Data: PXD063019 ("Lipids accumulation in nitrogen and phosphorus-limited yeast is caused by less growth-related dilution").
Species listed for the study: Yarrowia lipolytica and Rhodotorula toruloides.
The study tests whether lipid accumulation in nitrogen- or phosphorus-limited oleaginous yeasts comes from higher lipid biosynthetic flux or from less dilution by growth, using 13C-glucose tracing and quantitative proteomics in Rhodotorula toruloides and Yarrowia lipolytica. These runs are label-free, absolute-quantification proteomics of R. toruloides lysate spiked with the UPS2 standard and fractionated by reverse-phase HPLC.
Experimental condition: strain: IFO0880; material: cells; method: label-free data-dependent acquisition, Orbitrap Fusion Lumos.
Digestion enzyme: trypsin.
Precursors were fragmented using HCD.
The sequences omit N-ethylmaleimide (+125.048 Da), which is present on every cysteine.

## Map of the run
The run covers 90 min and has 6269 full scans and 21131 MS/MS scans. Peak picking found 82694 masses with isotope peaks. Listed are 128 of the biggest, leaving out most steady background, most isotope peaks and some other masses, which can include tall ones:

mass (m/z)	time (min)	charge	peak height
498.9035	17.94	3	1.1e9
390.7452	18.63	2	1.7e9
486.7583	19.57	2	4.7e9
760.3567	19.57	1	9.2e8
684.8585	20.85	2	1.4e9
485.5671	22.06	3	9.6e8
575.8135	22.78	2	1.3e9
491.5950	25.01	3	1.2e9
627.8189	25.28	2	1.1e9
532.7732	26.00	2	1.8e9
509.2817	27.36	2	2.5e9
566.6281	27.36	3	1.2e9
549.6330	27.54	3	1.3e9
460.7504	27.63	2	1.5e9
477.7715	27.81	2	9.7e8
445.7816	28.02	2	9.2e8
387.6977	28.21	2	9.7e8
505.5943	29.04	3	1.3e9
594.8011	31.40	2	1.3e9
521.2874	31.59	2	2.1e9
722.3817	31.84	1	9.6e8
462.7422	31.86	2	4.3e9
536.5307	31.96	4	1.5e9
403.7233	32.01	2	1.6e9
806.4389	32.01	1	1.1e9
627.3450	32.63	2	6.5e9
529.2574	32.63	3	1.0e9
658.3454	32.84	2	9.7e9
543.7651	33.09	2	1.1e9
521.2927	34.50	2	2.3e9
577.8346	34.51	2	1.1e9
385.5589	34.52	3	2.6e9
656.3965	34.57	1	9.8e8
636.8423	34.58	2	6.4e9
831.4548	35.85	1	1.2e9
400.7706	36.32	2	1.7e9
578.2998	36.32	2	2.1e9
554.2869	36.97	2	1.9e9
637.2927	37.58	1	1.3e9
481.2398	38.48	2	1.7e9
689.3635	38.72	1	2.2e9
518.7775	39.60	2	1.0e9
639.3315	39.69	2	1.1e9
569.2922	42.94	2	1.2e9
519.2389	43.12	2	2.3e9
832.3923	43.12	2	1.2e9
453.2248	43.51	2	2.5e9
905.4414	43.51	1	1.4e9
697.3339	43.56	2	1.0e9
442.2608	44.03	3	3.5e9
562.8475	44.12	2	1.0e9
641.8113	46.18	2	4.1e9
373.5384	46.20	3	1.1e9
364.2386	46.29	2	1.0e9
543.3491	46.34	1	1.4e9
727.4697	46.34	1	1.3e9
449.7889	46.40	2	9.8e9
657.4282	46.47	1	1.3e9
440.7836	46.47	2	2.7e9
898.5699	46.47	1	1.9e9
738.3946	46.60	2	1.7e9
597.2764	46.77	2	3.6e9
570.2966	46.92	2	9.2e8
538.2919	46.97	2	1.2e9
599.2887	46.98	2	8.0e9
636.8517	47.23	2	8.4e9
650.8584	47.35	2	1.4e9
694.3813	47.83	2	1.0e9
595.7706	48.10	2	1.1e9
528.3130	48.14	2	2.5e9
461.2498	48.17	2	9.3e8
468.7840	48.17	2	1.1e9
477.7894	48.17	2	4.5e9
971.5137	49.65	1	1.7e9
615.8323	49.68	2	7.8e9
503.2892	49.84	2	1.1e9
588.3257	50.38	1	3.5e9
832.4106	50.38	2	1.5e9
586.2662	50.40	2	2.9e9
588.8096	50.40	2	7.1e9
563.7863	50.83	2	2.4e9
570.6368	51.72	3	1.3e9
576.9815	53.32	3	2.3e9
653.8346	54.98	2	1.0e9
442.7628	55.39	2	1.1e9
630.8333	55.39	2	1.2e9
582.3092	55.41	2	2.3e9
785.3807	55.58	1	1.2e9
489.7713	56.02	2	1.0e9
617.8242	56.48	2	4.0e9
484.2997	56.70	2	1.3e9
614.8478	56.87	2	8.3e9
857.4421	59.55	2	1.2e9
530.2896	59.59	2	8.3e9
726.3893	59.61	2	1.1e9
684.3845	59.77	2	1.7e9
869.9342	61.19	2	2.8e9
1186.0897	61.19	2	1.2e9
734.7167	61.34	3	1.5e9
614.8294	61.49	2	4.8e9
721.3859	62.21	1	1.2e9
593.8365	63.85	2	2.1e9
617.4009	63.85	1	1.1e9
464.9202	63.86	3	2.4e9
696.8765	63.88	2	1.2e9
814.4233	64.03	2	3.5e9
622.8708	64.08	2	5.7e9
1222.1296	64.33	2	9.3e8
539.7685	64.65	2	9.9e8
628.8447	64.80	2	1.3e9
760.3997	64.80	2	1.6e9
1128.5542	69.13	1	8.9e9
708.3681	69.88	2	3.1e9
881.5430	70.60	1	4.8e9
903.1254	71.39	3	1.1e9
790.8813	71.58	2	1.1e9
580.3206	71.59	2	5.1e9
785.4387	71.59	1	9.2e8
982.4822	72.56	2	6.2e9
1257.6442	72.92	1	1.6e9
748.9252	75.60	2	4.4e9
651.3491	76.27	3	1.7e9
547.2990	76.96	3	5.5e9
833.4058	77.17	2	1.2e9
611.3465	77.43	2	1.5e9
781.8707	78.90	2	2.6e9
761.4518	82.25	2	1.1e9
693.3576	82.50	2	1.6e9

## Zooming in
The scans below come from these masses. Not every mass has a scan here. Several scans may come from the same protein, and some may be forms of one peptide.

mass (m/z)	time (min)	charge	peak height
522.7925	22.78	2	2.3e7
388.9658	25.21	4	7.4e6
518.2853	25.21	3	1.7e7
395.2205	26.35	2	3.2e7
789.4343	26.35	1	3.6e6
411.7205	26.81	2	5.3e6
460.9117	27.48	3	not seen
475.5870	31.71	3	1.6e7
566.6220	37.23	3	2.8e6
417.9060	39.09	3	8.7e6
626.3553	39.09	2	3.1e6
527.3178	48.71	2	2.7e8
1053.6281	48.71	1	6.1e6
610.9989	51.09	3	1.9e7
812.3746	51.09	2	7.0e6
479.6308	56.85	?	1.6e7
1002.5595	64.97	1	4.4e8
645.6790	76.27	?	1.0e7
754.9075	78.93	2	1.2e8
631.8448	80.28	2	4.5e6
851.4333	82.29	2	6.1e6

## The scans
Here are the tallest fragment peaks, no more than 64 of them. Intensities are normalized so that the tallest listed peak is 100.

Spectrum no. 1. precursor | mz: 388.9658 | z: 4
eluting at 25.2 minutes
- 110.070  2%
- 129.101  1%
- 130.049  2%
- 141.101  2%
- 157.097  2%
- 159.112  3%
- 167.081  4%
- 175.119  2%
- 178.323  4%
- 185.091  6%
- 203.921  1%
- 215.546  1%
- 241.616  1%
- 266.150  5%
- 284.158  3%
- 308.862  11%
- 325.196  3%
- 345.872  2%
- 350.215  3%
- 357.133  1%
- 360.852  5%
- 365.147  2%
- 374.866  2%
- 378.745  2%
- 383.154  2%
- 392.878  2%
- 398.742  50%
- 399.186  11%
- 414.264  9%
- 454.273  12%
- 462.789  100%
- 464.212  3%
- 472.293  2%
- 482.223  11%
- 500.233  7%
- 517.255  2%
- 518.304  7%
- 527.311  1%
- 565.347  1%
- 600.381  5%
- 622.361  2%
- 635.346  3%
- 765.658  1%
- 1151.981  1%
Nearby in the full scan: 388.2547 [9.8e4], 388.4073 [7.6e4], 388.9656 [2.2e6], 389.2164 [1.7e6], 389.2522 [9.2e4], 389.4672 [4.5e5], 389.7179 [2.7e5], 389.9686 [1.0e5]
Annotated peaks:
ion	m/z
y5	600.381
y6++ +R	378.745
y7++ +A	414.264
y8++ +P	462.789
y8+++	308.862
y9++ +E	527.311
y11++ +DT	635.346
b2 +PS	185.091
b3 +V	284.158
b4 +D	399.186
b5 +T	500.233
y1-H2O	129.101
y8-NH3++	454.273
y9-H2O++	518.304
b2-H2O	167.081
b3-H2O	266.150
b5-H2O	482.223
a2	157.097
int(PAR)	325.196
int(PARPSL)	622.361
Proposed peptides:
  PSVDTEPARPSLRK	99%

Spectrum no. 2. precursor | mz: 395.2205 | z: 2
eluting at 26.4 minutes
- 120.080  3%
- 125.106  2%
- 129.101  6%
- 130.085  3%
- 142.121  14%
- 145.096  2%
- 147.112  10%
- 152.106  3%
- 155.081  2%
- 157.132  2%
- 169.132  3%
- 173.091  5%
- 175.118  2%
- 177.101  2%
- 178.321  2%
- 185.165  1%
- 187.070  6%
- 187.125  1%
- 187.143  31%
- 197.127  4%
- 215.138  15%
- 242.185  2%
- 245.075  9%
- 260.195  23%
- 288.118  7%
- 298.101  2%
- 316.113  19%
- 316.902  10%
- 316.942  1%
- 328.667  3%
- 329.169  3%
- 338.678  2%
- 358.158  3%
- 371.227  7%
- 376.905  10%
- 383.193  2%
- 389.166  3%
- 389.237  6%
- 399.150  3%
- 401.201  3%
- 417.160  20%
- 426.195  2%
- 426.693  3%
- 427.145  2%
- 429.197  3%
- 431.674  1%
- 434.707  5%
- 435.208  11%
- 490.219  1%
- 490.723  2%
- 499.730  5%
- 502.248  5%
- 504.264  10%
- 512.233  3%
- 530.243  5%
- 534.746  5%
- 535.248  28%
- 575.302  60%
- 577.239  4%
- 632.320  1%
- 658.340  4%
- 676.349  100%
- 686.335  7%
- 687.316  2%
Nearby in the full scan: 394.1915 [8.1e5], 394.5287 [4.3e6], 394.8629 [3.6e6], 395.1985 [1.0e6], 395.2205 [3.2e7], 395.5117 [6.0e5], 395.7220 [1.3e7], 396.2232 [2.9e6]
Annotated peaks:
ion	m/z
y1 +K	147.112
y2 +I	260.195
y3 +E	389.237
y4 +D	504.264
y5 +A	575.302
y6 +T	676.349
y6++	338.678
b2 +IT	215.138
b4 +AD	401.201
b5 +E	530.243
y1-H2O	129.101
y1-NH3	130.085
y2-H2O	242.185
y3-H2O	371.227
y6-H2O	658.340
b2-H2O	197.127
b4-H2O	383.193
b5-H2O	512.233
a2	187.143
a5	502.248
int(TA-CO)	145.096
int(TA-H2O)	155.081
int(TA)	173.091
int(AD)	187.070
int(DE)	245.075
int(TAD)	288.118
int(ADE-H2O)	298.101
int(ADE)	316.113
int(DEI)	358.158
int(TADE)	417.160
int(ADEI)	429.197
Proposed peptides:
  ITADEIK	95%

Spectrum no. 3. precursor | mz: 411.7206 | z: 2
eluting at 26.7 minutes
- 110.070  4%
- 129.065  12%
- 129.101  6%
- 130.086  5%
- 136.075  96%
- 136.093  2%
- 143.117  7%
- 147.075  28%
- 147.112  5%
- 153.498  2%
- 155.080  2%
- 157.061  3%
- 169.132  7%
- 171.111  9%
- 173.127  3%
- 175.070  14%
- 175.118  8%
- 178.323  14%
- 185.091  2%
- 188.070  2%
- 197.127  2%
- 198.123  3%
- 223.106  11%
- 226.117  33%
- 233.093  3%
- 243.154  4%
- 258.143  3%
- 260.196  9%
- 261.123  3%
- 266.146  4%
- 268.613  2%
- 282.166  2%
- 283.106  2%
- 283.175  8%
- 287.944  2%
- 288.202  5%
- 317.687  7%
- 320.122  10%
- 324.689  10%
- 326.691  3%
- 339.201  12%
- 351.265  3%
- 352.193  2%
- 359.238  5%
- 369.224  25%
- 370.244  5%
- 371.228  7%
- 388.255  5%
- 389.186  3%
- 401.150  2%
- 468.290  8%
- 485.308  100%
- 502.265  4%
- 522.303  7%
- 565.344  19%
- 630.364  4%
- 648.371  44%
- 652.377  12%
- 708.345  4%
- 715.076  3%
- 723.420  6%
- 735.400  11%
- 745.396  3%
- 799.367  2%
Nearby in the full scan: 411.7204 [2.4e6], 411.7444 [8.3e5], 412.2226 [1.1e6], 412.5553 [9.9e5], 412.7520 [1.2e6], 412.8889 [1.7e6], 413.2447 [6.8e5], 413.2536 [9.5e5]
Annotated peaks:
ion	m/z
y1 +K	147.112
y2 +I	260.196
y3 +Q	388.255
y4 +P	485.308
y4++	243.154
y5 +Y	648.371
y5++	324.689
y6 +S	735.400
b2 +SS	175.070
y1-H2O	129.101
y1-NH3	130.086
y3-H2O	370.244
y3-NH3	371.228
y4-NH3	468.290
b2-H2O	157.061
b3-H2O	320.122
a2	147.075
int(PQ-CO)	198.123
int(PQ)	226.117
int(YP)	261.123
int(PQI)	339.201
int(YPQI)	502.265
Imm-Y	136.075
Proposed peptides:
  SSYPQIK	99%

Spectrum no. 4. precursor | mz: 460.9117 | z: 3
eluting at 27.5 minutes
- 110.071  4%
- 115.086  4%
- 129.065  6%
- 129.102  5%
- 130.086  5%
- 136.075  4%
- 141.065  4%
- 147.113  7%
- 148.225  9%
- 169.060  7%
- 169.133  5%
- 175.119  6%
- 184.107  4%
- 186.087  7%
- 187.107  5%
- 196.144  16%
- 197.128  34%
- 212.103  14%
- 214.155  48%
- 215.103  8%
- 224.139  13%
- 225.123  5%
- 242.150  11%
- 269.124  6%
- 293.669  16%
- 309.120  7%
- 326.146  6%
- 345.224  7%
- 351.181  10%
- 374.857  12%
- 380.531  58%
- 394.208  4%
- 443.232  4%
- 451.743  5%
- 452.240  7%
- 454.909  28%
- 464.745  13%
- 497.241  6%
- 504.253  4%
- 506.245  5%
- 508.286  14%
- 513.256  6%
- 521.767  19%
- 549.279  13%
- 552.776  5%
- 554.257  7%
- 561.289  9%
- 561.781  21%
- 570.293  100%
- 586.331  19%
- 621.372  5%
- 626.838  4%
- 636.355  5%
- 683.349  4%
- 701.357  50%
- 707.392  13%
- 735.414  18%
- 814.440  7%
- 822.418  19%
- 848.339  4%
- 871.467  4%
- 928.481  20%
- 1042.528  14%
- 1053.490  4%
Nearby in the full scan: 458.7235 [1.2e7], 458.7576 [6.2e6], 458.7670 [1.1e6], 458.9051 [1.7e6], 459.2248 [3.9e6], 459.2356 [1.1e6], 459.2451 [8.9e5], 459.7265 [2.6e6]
Annotated peaks:
ion	m/z
y1 +K	147.113
y3++ +PE	187.107
y5 +GR	586.331
y5++	293.669
y6 +N[Deamidated]	701.357
y6++	351.181
y7 +L	814.440
y8 +G	871.467
y9 +G	928.481
y9++	464.745
y10 +N	1042.528
y10++	521.767
y11++ +P	570.293
y11+++	380.531
y12++ +L	626.838
b2 +QL	242.150
y1-H2O	129.102
y1-NH3	130.086
y6-H2O	683.349
y10-NH3++	513.256
y11-H2O++	561.289
y11-NH3++	561.781
b2-H2O	224.139
b2-NH3	225.123
b6-H2O	549.279
a2	214.155
precursor-H2O+++	454.909
int(PN-CO)	184.107
int(PN)	212.103
int(PNG)	269.124
int(PNGG)	326.146
int(PNGGLN[Deamidated])	554.257
Proposed peptides:
  QLPNGGLN[Deamidated]GRPEK	99%

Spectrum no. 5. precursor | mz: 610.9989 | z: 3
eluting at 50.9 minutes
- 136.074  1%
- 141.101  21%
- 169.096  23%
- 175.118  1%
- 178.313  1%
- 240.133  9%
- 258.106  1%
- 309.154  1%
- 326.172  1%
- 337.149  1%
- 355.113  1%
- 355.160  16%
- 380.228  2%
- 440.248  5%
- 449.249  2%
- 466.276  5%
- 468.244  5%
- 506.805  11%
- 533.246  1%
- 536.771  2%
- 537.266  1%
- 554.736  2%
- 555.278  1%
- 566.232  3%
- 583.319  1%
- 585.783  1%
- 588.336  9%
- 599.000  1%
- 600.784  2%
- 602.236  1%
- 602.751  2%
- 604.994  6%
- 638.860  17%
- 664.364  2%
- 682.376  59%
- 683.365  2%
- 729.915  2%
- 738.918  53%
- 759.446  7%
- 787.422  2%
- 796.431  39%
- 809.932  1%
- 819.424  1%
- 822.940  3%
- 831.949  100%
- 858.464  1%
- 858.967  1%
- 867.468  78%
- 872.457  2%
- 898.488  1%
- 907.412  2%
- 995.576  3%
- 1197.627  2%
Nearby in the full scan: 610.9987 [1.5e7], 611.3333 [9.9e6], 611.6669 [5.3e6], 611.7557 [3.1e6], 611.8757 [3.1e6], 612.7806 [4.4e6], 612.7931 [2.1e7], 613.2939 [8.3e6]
Annotated peaks:
ion	m/z
y1 +R	175.118
y4 +PPP	466.276
y7 +PPV	759.446
y7++	380.228
y9++ +PR	506.805
y10++ +Y	588.336
y11++ +T	638.860
y12++ +S	682.376
y13++ +L	738.918
y14++ +D	796.431
y15++ +A	831.949
y16++ +A	867.468
b2 +PA	169.096
b3 +A	240.133
b4 +D	355.160
b5 +L	468.244
b6 +S	555.278
b10++	536.771
b13++ +PPV	683.365
y4-NH3	449.249
y9-NH3	995.576
y13-H2O++	729.915
y14-H2O++	787.422
y15-H2O++	822.940
y16-H2O++	858.464
b4-H2O	337.149
b6-H2O	537.266
a2	141.101
a5	440.248
precursor-H2O+++	604.994
int(AAD)	258.106
Imm-Y	136.074
y16-H2O++ isotope	858.967
Proposed peptides:
  PAADLSTYPRPPVPPPR	99%

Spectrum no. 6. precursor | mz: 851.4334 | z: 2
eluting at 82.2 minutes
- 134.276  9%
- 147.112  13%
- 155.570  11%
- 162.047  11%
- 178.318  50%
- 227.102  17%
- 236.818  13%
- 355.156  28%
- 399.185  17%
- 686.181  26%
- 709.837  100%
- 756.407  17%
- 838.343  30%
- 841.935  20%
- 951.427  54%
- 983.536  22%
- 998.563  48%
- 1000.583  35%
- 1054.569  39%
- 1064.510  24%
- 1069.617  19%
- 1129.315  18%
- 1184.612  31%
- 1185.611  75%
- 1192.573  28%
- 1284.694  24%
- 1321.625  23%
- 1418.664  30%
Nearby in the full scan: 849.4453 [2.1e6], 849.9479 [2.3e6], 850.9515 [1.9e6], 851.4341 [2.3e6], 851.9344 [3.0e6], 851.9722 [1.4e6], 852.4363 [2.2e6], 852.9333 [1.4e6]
Annotated peaks:
ion	m/z
y6	838.343
y7 +L	951.427
y8 +I	1064.510
y9 +Q	1192.573
y10 +E	1321.625
y11 +P	1418.664
y11++	709.837
int(PEQ)	355.156
Proposed peptides:
  LGLPEQILCSYGQR	90%

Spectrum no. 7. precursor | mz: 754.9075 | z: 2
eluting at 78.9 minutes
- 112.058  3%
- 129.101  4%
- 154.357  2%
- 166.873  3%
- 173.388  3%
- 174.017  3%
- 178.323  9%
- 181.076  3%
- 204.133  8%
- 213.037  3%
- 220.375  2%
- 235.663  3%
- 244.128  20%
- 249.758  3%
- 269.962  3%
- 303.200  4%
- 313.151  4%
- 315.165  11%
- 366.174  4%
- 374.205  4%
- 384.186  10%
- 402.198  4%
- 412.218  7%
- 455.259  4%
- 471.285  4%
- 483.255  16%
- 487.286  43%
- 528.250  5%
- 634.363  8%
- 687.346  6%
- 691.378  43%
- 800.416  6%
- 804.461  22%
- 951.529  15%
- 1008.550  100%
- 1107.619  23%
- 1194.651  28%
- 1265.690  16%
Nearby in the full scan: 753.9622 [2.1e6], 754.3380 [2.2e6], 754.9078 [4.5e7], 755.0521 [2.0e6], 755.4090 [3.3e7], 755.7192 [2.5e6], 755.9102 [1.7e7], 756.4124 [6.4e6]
Annotated peaks:
ion	m/z
y2 +GK	204.133
y3 +V	303.200
y5 +PS	487.286
y7 +GF	691.378
y8 +I	804.461
y9 +F	951.529
y10 +G	1008.550
y11 +V	1107.619
y12 +S	1194.651
y13 +A	1265.690
b3 +SGV	244.128
b4 +A	315.165
b5 +S	402.198
y1-H2O	129.101
b5-H2O	384.186
b6-H2O	483.255
b8-H2O	687.346
a5	374.205
Proposed peptides:
  SGVASVGFIGFPSVGK	99%

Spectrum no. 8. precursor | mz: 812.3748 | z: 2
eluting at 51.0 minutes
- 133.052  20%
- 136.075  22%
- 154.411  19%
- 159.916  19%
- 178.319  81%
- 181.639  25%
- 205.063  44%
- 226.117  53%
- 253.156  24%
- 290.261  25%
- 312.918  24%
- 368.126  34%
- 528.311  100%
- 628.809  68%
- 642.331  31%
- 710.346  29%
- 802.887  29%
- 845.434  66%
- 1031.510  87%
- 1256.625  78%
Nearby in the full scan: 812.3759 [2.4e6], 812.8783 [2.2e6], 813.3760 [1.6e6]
Annotated peaks:
ion	m/z
y5	528.311
y8 +TTD	845.434
y9 +W	1031.510
y11 +PQ	1256.625
y11++	628.809
y12++ +Y	710.346
b2 +GM[Oxidation]	205.063
b3 +Y	368.126
int(PQ)	226.117
Imm-Y	136.075
Proposed peptides:
  GM[Oxidation]YPQWTTDPVNAK	90%

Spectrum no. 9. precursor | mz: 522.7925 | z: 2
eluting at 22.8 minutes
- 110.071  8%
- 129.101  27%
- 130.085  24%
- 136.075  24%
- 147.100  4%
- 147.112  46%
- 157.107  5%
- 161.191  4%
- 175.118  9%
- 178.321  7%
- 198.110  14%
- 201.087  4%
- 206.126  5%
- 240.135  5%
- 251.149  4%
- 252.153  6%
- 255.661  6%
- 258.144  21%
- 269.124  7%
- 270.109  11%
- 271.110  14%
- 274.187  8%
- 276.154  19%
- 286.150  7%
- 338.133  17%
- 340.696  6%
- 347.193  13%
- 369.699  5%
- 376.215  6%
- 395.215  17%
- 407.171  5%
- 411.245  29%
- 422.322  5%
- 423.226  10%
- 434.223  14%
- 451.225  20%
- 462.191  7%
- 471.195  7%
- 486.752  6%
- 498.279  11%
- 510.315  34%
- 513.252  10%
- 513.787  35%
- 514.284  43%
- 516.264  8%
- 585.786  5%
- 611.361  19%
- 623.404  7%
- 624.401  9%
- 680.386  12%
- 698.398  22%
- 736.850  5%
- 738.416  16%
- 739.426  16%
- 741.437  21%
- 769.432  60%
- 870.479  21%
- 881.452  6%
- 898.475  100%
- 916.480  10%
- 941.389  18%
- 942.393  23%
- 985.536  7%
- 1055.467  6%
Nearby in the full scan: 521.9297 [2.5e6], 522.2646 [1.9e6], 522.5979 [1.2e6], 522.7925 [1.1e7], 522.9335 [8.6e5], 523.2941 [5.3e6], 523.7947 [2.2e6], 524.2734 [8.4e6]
Annotated peaks:
ion	m/z
y1 +K	147.112
y2 +E	276.154
y3 +A	347.193
y4 +S	434.223
b5	498.279
b6 +L	611.361
b7 +S	698.398
b8 +A	769.432
b9 +E	898.475
y1-H2O	129.101
y1-NH3	130.085
y2-H2O	258.144
y9-H2O	870.479
b7-H2O	680.386
b7-H2O++	340.696
b8-H2O++	376.215
b9-NH3	881.452
a8	741.437
precursor-H2O++	513.787
precursor-NH3++	514.284
int(AE)	201.087
Proposed peptides:
  RNGLGLSAEK	85%

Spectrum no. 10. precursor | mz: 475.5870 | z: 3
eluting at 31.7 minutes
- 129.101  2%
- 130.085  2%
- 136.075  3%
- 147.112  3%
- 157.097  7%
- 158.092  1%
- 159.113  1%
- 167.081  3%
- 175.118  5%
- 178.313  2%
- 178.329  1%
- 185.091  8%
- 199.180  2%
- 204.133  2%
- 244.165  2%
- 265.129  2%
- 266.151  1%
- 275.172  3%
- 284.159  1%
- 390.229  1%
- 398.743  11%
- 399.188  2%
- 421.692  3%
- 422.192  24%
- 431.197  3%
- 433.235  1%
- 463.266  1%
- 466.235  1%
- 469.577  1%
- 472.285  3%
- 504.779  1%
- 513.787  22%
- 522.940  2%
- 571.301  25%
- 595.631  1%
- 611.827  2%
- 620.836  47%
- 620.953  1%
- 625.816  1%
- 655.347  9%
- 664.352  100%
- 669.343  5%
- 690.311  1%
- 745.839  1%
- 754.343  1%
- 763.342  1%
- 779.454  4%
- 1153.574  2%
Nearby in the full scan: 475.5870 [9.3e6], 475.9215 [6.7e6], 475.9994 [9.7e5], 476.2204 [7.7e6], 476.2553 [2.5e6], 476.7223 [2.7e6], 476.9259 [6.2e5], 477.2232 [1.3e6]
Against scan 1, this peptide measures about 128.09 Da lighter. The peaks in common include scan 1's b2, b3 and b4. Moved by the same mass, divided by the ion's charge: scan 1's y5 to 472.285 (y4 here), y8++ to 398.743 (y7++ here), y9++ to 463.266 (y8++ here), y11++ to 571.301 (y10++ here).
Annotated peaks:
ion	m/z
y1 +R	175.118
y4 +PSL	472.285
y7++ +PAR	398.743
y8++ +E	463.266
y9++ +T	513.787
y10++ +D	571.301
y11++ +V	620.836
y12++ +S	664.352
b2 +PS	185.091
b3 +V	284.159
b4 +D	399.188
b12++	625.816
y1-NH3	158.092
y7-NH3	779.454
y7-NH3++	390.229
y9-H2O++	504.779
y11-H2O++	611.827
y12-H2O++	655.347
b2-H2O	167.081
b3-H2O	266.151
a2	157.097
precursor-H2O+++	469.577
Proposed peptides:
  PSVDTEPARPSLR	99%

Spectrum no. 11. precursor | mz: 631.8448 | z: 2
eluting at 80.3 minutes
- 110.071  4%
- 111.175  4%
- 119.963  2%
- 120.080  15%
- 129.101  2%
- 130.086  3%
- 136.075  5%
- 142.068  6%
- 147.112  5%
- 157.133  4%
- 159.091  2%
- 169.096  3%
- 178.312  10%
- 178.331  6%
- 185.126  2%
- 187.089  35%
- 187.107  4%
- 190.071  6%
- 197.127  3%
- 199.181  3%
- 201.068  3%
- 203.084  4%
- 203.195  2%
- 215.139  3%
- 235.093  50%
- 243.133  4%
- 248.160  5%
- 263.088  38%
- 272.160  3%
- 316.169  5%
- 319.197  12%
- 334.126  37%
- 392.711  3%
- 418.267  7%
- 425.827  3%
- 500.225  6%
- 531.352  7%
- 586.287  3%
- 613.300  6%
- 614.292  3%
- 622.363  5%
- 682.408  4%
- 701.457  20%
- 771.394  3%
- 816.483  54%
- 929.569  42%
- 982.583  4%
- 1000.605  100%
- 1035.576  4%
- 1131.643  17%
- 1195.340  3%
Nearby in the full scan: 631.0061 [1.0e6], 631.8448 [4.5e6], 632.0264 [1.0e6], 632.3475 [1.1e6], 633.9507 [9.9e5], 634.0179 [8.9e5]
Annotated peaks:
ion	m/z
y1 +K	147.112
y2 +T	248.160
y3 +A	319.197
y4 +V	418.267
y5 +L	531.352
y7 +GL	701.457
y8 +D	816.483
y9 +L	929.569
y10 +A	1000.605
y11 +M	1131.643
b2 +MM	263.088
b3 +A	334.126
y1-H2O	129.101
y1-NH3	130.086
y10-H2O	982.583
a2	235.093
int(MA)	203.084
int(VAT)	272.160
int(MAL)	316.169
Proposed peptides:
  MMALDGLLVATK	99%

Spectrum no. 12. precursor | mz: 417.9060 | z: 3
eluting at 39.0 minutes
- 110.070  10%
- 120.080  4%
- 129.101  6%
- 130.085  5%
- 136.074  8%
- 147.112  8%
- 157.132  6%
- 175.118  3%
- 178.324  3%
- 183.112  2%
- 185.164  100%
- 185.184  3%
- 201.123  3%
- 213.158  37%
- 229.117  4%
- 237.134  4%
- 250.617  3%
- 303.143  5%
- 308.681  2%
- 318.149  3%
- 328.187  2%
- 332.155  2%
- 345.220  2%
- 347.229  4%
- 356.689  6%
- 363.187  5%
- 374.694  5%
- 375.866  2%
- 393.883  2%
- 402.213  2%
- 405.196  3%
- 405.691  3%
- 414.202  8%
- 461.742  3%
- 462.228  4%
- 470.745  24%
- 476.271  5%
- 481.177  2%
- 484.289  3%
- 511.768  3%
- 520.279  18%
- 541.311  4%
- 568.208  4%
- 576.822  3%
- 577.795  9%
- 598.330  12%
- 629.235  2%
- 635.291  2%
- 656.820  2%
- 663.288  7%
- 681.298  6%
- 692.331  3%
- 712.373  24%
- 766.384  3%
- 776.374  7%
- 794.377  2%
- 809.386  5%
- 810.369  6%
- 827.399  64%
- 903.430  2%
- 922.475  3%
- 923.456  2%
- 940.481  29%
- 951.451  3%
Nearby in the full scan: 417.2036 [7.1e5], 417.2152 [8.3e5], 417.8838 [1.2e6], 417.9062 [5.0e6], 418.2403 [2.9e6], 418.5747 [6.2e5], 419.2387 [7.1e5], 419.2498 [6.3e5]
Annotated peaks:
ion	m/z
y1 +K	147.112
y3 +SI	347.229
y4 +H	484.289
y5 +G	541.311
y6 +G	598.330
y7 +N	712.373
y7++	356.689
y8 +D	827.399
y8++	414.202
y9 +L	940.481
y9++	470.745
y10++ +V	520.279
y11++ +L	576.822
b2 +VL	213.158
y1-H2O	129.101
y1-NH3	130.085
y8-H2O	809.386
y8-NH3	810.369
y8-H2O++	405.196
y8-NH3++	405.691
y9-H2O	922.475
y9-NH3	923.456
y9-H2O++	461.742
y9-NH3++	462.228
y10-NH3++	511.768
a2	185.164
int(SI-H2O)	183.112
int(SI)	201.123
int(LD)	229.117
int(VLD)	328.187
Imm-H	110.070
Proposed peptides:
  VLVLDNGGHSIK	99%

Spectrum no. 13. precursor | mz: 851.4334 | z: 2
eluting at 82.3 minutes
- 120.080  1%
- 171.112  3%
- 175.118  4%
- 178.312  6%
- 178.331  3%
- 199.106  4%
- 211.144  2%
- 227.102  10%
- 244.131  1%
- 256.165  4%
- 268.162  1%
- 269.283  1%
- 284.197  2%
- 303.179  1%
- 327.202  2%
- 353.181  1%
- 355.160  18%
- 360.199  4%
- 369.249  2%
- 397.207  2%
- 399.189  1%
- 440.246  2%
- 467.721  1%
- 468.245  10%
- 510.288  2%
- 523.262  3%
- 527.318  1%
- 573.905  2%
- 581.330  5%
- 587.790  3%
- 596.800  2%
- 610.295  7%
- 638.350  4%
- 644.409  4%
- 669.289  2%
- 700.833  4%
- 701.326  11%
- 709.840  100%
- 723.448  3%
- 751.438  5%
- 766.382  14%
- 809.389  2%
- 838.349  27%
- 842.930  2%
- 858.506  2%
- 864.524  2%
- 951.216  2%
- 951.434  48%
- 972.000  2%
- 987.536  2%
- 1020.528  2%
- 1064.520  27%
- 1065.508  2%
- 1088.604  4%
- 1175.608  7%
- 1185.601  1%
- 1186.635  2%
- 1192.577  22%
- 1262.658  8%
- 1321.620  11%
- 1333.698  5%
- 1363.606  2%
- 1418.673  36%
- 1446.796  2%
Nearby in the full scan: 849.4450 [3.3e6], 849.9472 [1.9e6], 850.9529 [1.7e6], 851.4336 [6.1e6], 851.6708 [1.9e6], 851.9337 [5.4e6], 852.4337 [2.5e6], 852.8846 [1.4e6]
The same precursor as scan 6 and at about the same time. Recurring here: that scan's y6, y7, y8, y9, y10, y11 and y11++.
Annotated peaks:
ion	m/z
y1 +R	175.118
y2 +Q	303.179
y3 +G	360.199
y4 +Y	523.262
y5 +S	610.295
y6 +C	838.349
y7 +L	951.434
y8 +I	1064.520
y9 +Q	1192.577
y10 +E	1321.620
y11 +P	1418.673
y11++	709.840
y12++ +L	766.382
b2 +LG	171.112
b3 +L	284.197
b5 +PE	510.288
b6 +Q	638.350
b7 +I	751.438
b8 +L	864.524
y9-H2O++	587.790
y11-H2O++	700.833
y11-NH3++	701.326
int(PE-CO)	199.106
int(LP)	211.144
int(PE)	227.102
int(PEQ)	355.160
int(GLPE)	397.207
int(LPEQ)	468.245
int(PEQIL)	581.330
int(PEQILC)	809.389
Proposed peptides:
  LGLPEQILCSYGQR	99%

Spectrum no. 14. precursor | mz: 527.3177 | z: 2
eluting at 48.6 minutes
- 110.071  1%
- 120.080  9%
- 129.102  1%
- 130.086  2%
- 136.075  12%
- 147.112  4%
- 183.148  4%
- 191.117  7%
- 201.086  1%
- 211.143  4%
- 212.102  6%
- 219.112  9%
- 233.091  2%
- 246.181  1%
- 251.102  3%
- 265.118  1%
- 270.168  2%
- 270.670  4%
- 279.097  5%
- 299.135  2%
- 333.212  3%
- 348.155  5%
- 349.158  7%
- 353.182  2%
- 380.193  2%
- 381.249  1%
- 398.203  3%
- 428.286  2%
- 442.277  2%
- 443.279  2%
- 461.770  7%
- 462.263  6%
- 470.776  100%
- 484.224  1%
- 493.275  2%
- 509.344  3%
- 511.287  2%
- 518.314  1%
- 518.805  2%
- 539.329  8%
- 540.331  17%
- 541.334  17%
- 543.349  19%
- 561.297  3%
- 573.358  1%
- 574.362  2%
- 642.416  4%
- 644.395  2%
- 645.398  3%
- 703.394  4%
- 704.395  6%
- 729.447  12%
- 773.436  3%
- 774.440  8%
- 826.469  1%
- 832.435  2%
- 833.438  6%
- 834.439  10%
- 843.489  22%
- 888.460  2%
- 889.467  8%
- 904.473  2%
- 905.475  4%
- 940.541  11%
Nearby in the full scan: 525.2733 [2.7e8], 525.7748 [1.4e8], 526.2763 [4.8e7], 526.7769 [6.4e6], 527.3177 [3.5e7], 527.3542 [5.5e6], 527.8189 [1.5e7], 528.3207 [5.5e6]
Annotated peaks:
ion	m/z
y1 +K	147.112
y2 +V	246.181
y3 +S	333.212
y5 +PI	543.349
y6 +V	642.416
y7 +S	729.447
y8 +N	843.489
y9 +P	940.541
y9++	470.776
b2 +IP	211.143
b5 +NSV	511.287
y1-H2O	129.102
y1-NH3	130.086
y4-H2O	428.286
y8-NH3	826.469
y9-H2O++	461.770
y9-NH3++	462.263
b5-H2O	493.275
b7-NH3	704.395
a2	183.148
precursor-H2O++	518.314
precursor-NH3++	518.805
int(PN)	212.102
int(PNS)	299.135
int(PNSV)	398.203
Proposed peptides:
  IPNSVPISVK	99%

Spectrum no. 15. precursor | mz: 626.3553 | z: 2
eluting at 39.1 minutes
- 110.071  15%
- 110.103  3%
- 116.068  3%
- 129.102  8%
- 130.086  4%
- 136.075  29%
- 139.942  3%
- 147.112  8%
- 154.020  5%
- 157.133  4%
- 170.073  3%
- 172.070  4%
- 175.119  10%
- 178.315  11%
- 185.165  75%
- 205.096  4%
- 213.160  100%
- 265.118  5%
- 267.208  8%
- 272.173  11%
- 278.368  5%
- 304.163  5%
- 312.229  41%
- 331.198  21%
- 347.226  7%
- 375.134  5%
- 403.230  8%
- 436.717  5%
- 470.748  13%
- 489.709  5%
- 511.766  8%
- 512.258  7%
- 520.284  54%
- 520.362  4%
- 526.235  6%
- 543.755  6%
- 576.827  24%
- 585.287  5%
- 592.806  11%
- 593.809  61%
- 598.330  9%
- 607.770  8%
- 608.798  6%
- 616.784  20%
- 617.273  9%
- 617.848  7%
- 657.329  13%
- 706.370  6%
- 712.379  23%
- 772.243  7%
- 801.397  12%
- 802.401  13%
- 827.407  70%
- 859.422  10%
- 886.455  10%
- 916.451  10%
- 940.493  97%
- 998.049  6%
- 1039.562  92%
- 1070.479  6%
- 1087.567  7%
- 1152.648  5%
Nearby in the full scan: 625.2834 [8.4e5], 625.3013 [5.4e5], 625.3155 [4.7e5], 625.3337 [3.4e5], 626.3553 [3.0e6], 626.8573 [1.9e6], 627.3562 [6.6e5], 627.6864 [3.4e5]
The same neutral mass as scan 12, in a different charge state and at about the same time. The peaks in common include scan 12's y3, y6, y7, y8, y9, y9++, y10++ and y11++.
Annotated peaks:
ion	m/z
y1 +K	147.112
y3 +SI	347.226
y6 +GGH	598.330
y7 +N	712.379
y8 +D	827.407
y9 +L	940.493
y9++	470.748
y10 +V	1039.562
y10++	520.284
y11 +L	1152.648
y11++	576.827
b2 +VL	213.160
b3 +V	312.229
y1-H2O	129.102
y1-NH3	130.086
y10-NH3++	511.766
a2	185.165
precursor-NH3++	617.848
Imm-H	110.071
Proposed peptides:
  VLVLDNGGHSIK	99%

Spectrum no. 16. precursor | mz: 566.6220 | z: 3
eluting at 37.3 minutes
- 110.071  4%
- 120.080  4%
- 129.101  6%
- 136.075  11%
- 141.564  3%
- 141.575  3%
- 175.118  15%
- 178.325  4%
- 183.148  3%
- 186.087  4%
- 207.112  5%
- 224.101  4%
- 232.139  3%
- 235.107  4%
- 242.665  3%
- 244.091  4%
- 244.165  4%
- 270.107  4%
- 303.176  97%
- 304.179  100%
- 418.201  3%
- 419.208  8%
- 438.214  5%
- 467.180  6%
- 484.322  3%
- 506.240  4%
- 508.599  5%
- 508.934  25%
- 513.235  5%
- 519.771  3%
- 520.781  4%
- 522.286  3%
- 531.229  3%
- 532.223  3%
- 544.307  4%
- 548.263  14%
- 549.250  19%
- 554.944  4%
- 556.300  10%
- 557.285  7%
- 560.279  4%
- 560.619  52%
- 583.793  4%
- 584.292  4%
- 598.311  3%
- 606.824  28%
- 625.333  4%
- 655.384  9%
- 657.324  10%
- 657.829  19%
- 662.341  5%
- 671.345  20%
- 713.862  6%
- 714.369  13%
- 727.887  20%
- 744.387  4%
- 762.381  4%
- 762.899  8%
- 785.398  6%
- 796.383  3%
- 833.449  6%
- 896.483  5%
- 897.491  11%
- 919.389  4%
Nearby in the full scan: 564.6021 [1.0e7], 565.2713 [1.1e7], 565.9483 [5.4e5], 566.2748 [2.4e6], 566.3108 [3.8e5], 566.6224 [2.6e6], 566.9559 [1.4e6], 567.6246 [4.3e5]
Annotated peaks:
ion	m/z
y1 +R	175.118
y4 +PLV	484.322
y4++	242.665
y6 +GN	655.384
y9++ +NRD	520.781
y10++ +A	556.300
y11++ +T	606.824
y12++ +E	671.345
y13++ +L	727.887
y14++ +D	785.398
b2 +QD	244.091
b14++	762.381
y11-NH3++	598.311
y12-H2O++	662.341
b9-H2O++	513.235
precursor-H2O+++	560.619
Proposed peptides:
  QDLETANRDGNPLVR	98%

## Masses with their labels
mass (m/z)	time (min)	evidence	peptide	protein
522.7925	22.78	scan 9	RNGLGLSAEK	BY PROTMAP: gi|342319282|gb|EGU11231.1| Metallopeptidase MepB [Rhodotorula glutinis ATCC 204091] (A0A0K3C5I1)
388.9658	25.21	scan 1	PSVDTEPARPSLRK	BY PROTMAP: gi|342319282|gb|EGU11231.1| Metallopeptidase MepB [Rhodotorula glutinis ATCC 204091] (A0A0K3C5I1)
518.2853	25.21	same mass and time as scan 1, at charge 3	PSVDTEPARPSLRK	BY PROTMAP: gi|342319282|gb|EGU11231.1| Metallopeptidase MepB [Rhodotorula glutinis ATCC 204091] (A0A0K3C5I1)
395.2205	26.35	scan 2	ITADEIK	Cytoplasm protein (A0A2S9ZVS0)
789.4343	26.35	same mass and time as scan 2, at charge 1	ITADEIK	Cytoplasm protein (A0A2S9ZVS0)
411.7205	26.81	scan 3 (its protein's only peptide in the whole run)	SSYPQIK	RHTO0S01e07294g1_1 (A0A061AF79) (rests on one peptide)
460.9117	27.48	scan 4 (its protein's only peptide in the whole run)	QLPNGGLN[Deamidated]GRPEK	Geranylgeranyl transferase type-2 subunit beta (A0A0K3CAV0) (rests on one peptide)
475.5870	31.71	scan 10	PSVDTEPARPSLR	BY PROTMAP: gi|342319282|gb|EGU11231.1| Metallopeptidase MepB [Rhodotorula glutinis ATCC 204091] (A0A0K3C5I1)
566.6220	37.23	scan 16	QDLETANRDGNPLVR	Actin-like protein ARP6 (A0A0K3CR07)
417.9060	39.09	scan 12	VLVLDNGGHSIK	Actin-like protein ARP6 (A0A0K3CR07)
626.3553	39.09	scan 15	VLVLDNGGHSIK	Actin-like protein ARP6 (A0A0K3CR07)
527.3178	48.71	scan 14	IPNSVPISVK	Cytoplasm protein (A0A2S9ZVS0)
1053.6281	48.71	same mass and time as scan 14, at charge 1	IPNSVPISVK	Cytoplasm protein (A0A2S9ZVS0)
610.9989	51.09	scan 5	PAADLSTYPRPPVPPPR	BY PROTMAP: gi|342319282|gb|EGU11231.1| Metallopeptidase MepB [Rhodotorula glutinis ATCC 204091] (A0A0K3C5I1)
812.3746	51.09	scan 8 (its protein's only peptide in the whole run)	GM[Oxidation]YPQWTTDPVNAK	RNA pol II accessory factor, Cdc73 family-domain containing protein (A0A0K3CRG5) (rests on one peptide)
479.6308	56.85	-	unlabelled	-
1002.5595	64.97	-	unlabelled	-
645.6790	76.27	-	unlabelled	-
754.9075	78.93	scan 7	SGVASVGFIGFPSVGK	Cytoplasm protein (A0A2S9ZVS0)
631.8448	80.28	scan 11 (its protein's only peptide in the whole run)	MMALDGLLVATK	Uncharacterized protein (A0A0K3C8V5) (rests on one peptide)
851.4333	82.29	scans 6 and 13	LGLPEQILCSYGQR	BY PROTMAP: gi|342319282|gb|EGU11231.1| Metallopeptidase MepB [Rhodotorula glutinis ATCC 204091] (A0A0K3C5I1)

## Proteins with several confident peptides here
- Scans 1, 5, 6, 9, 10 and 13: 5 peptides of BY PROTMAP: gi|342319282|gb|EGU11231.1| Metallopeptidase MepB [Rhodotorula glutinis ATCC 204091] (FGENESH: predicted gene_1.795, A0A0K3C5I1). These scans cover residues 64-80, 209-218, 806-819 and 913-926 of its 1268 residues.
- Scans 2, 7 and 14: 3 peptides of Cytoplasm protein (AAT19DRAFT_11861, A0A2S9ZVS0). These scans cover residues 64-79, 202-208 and 266-275 of its 371 residues.
- Scans 12, 15 and 16: 2 peptides of Actin-like protein ARP6 (FGENESH: predicted gene_10.339, A0A0K3CR07). These scans cover residues 38-49 and 268-282 of its 580 residues.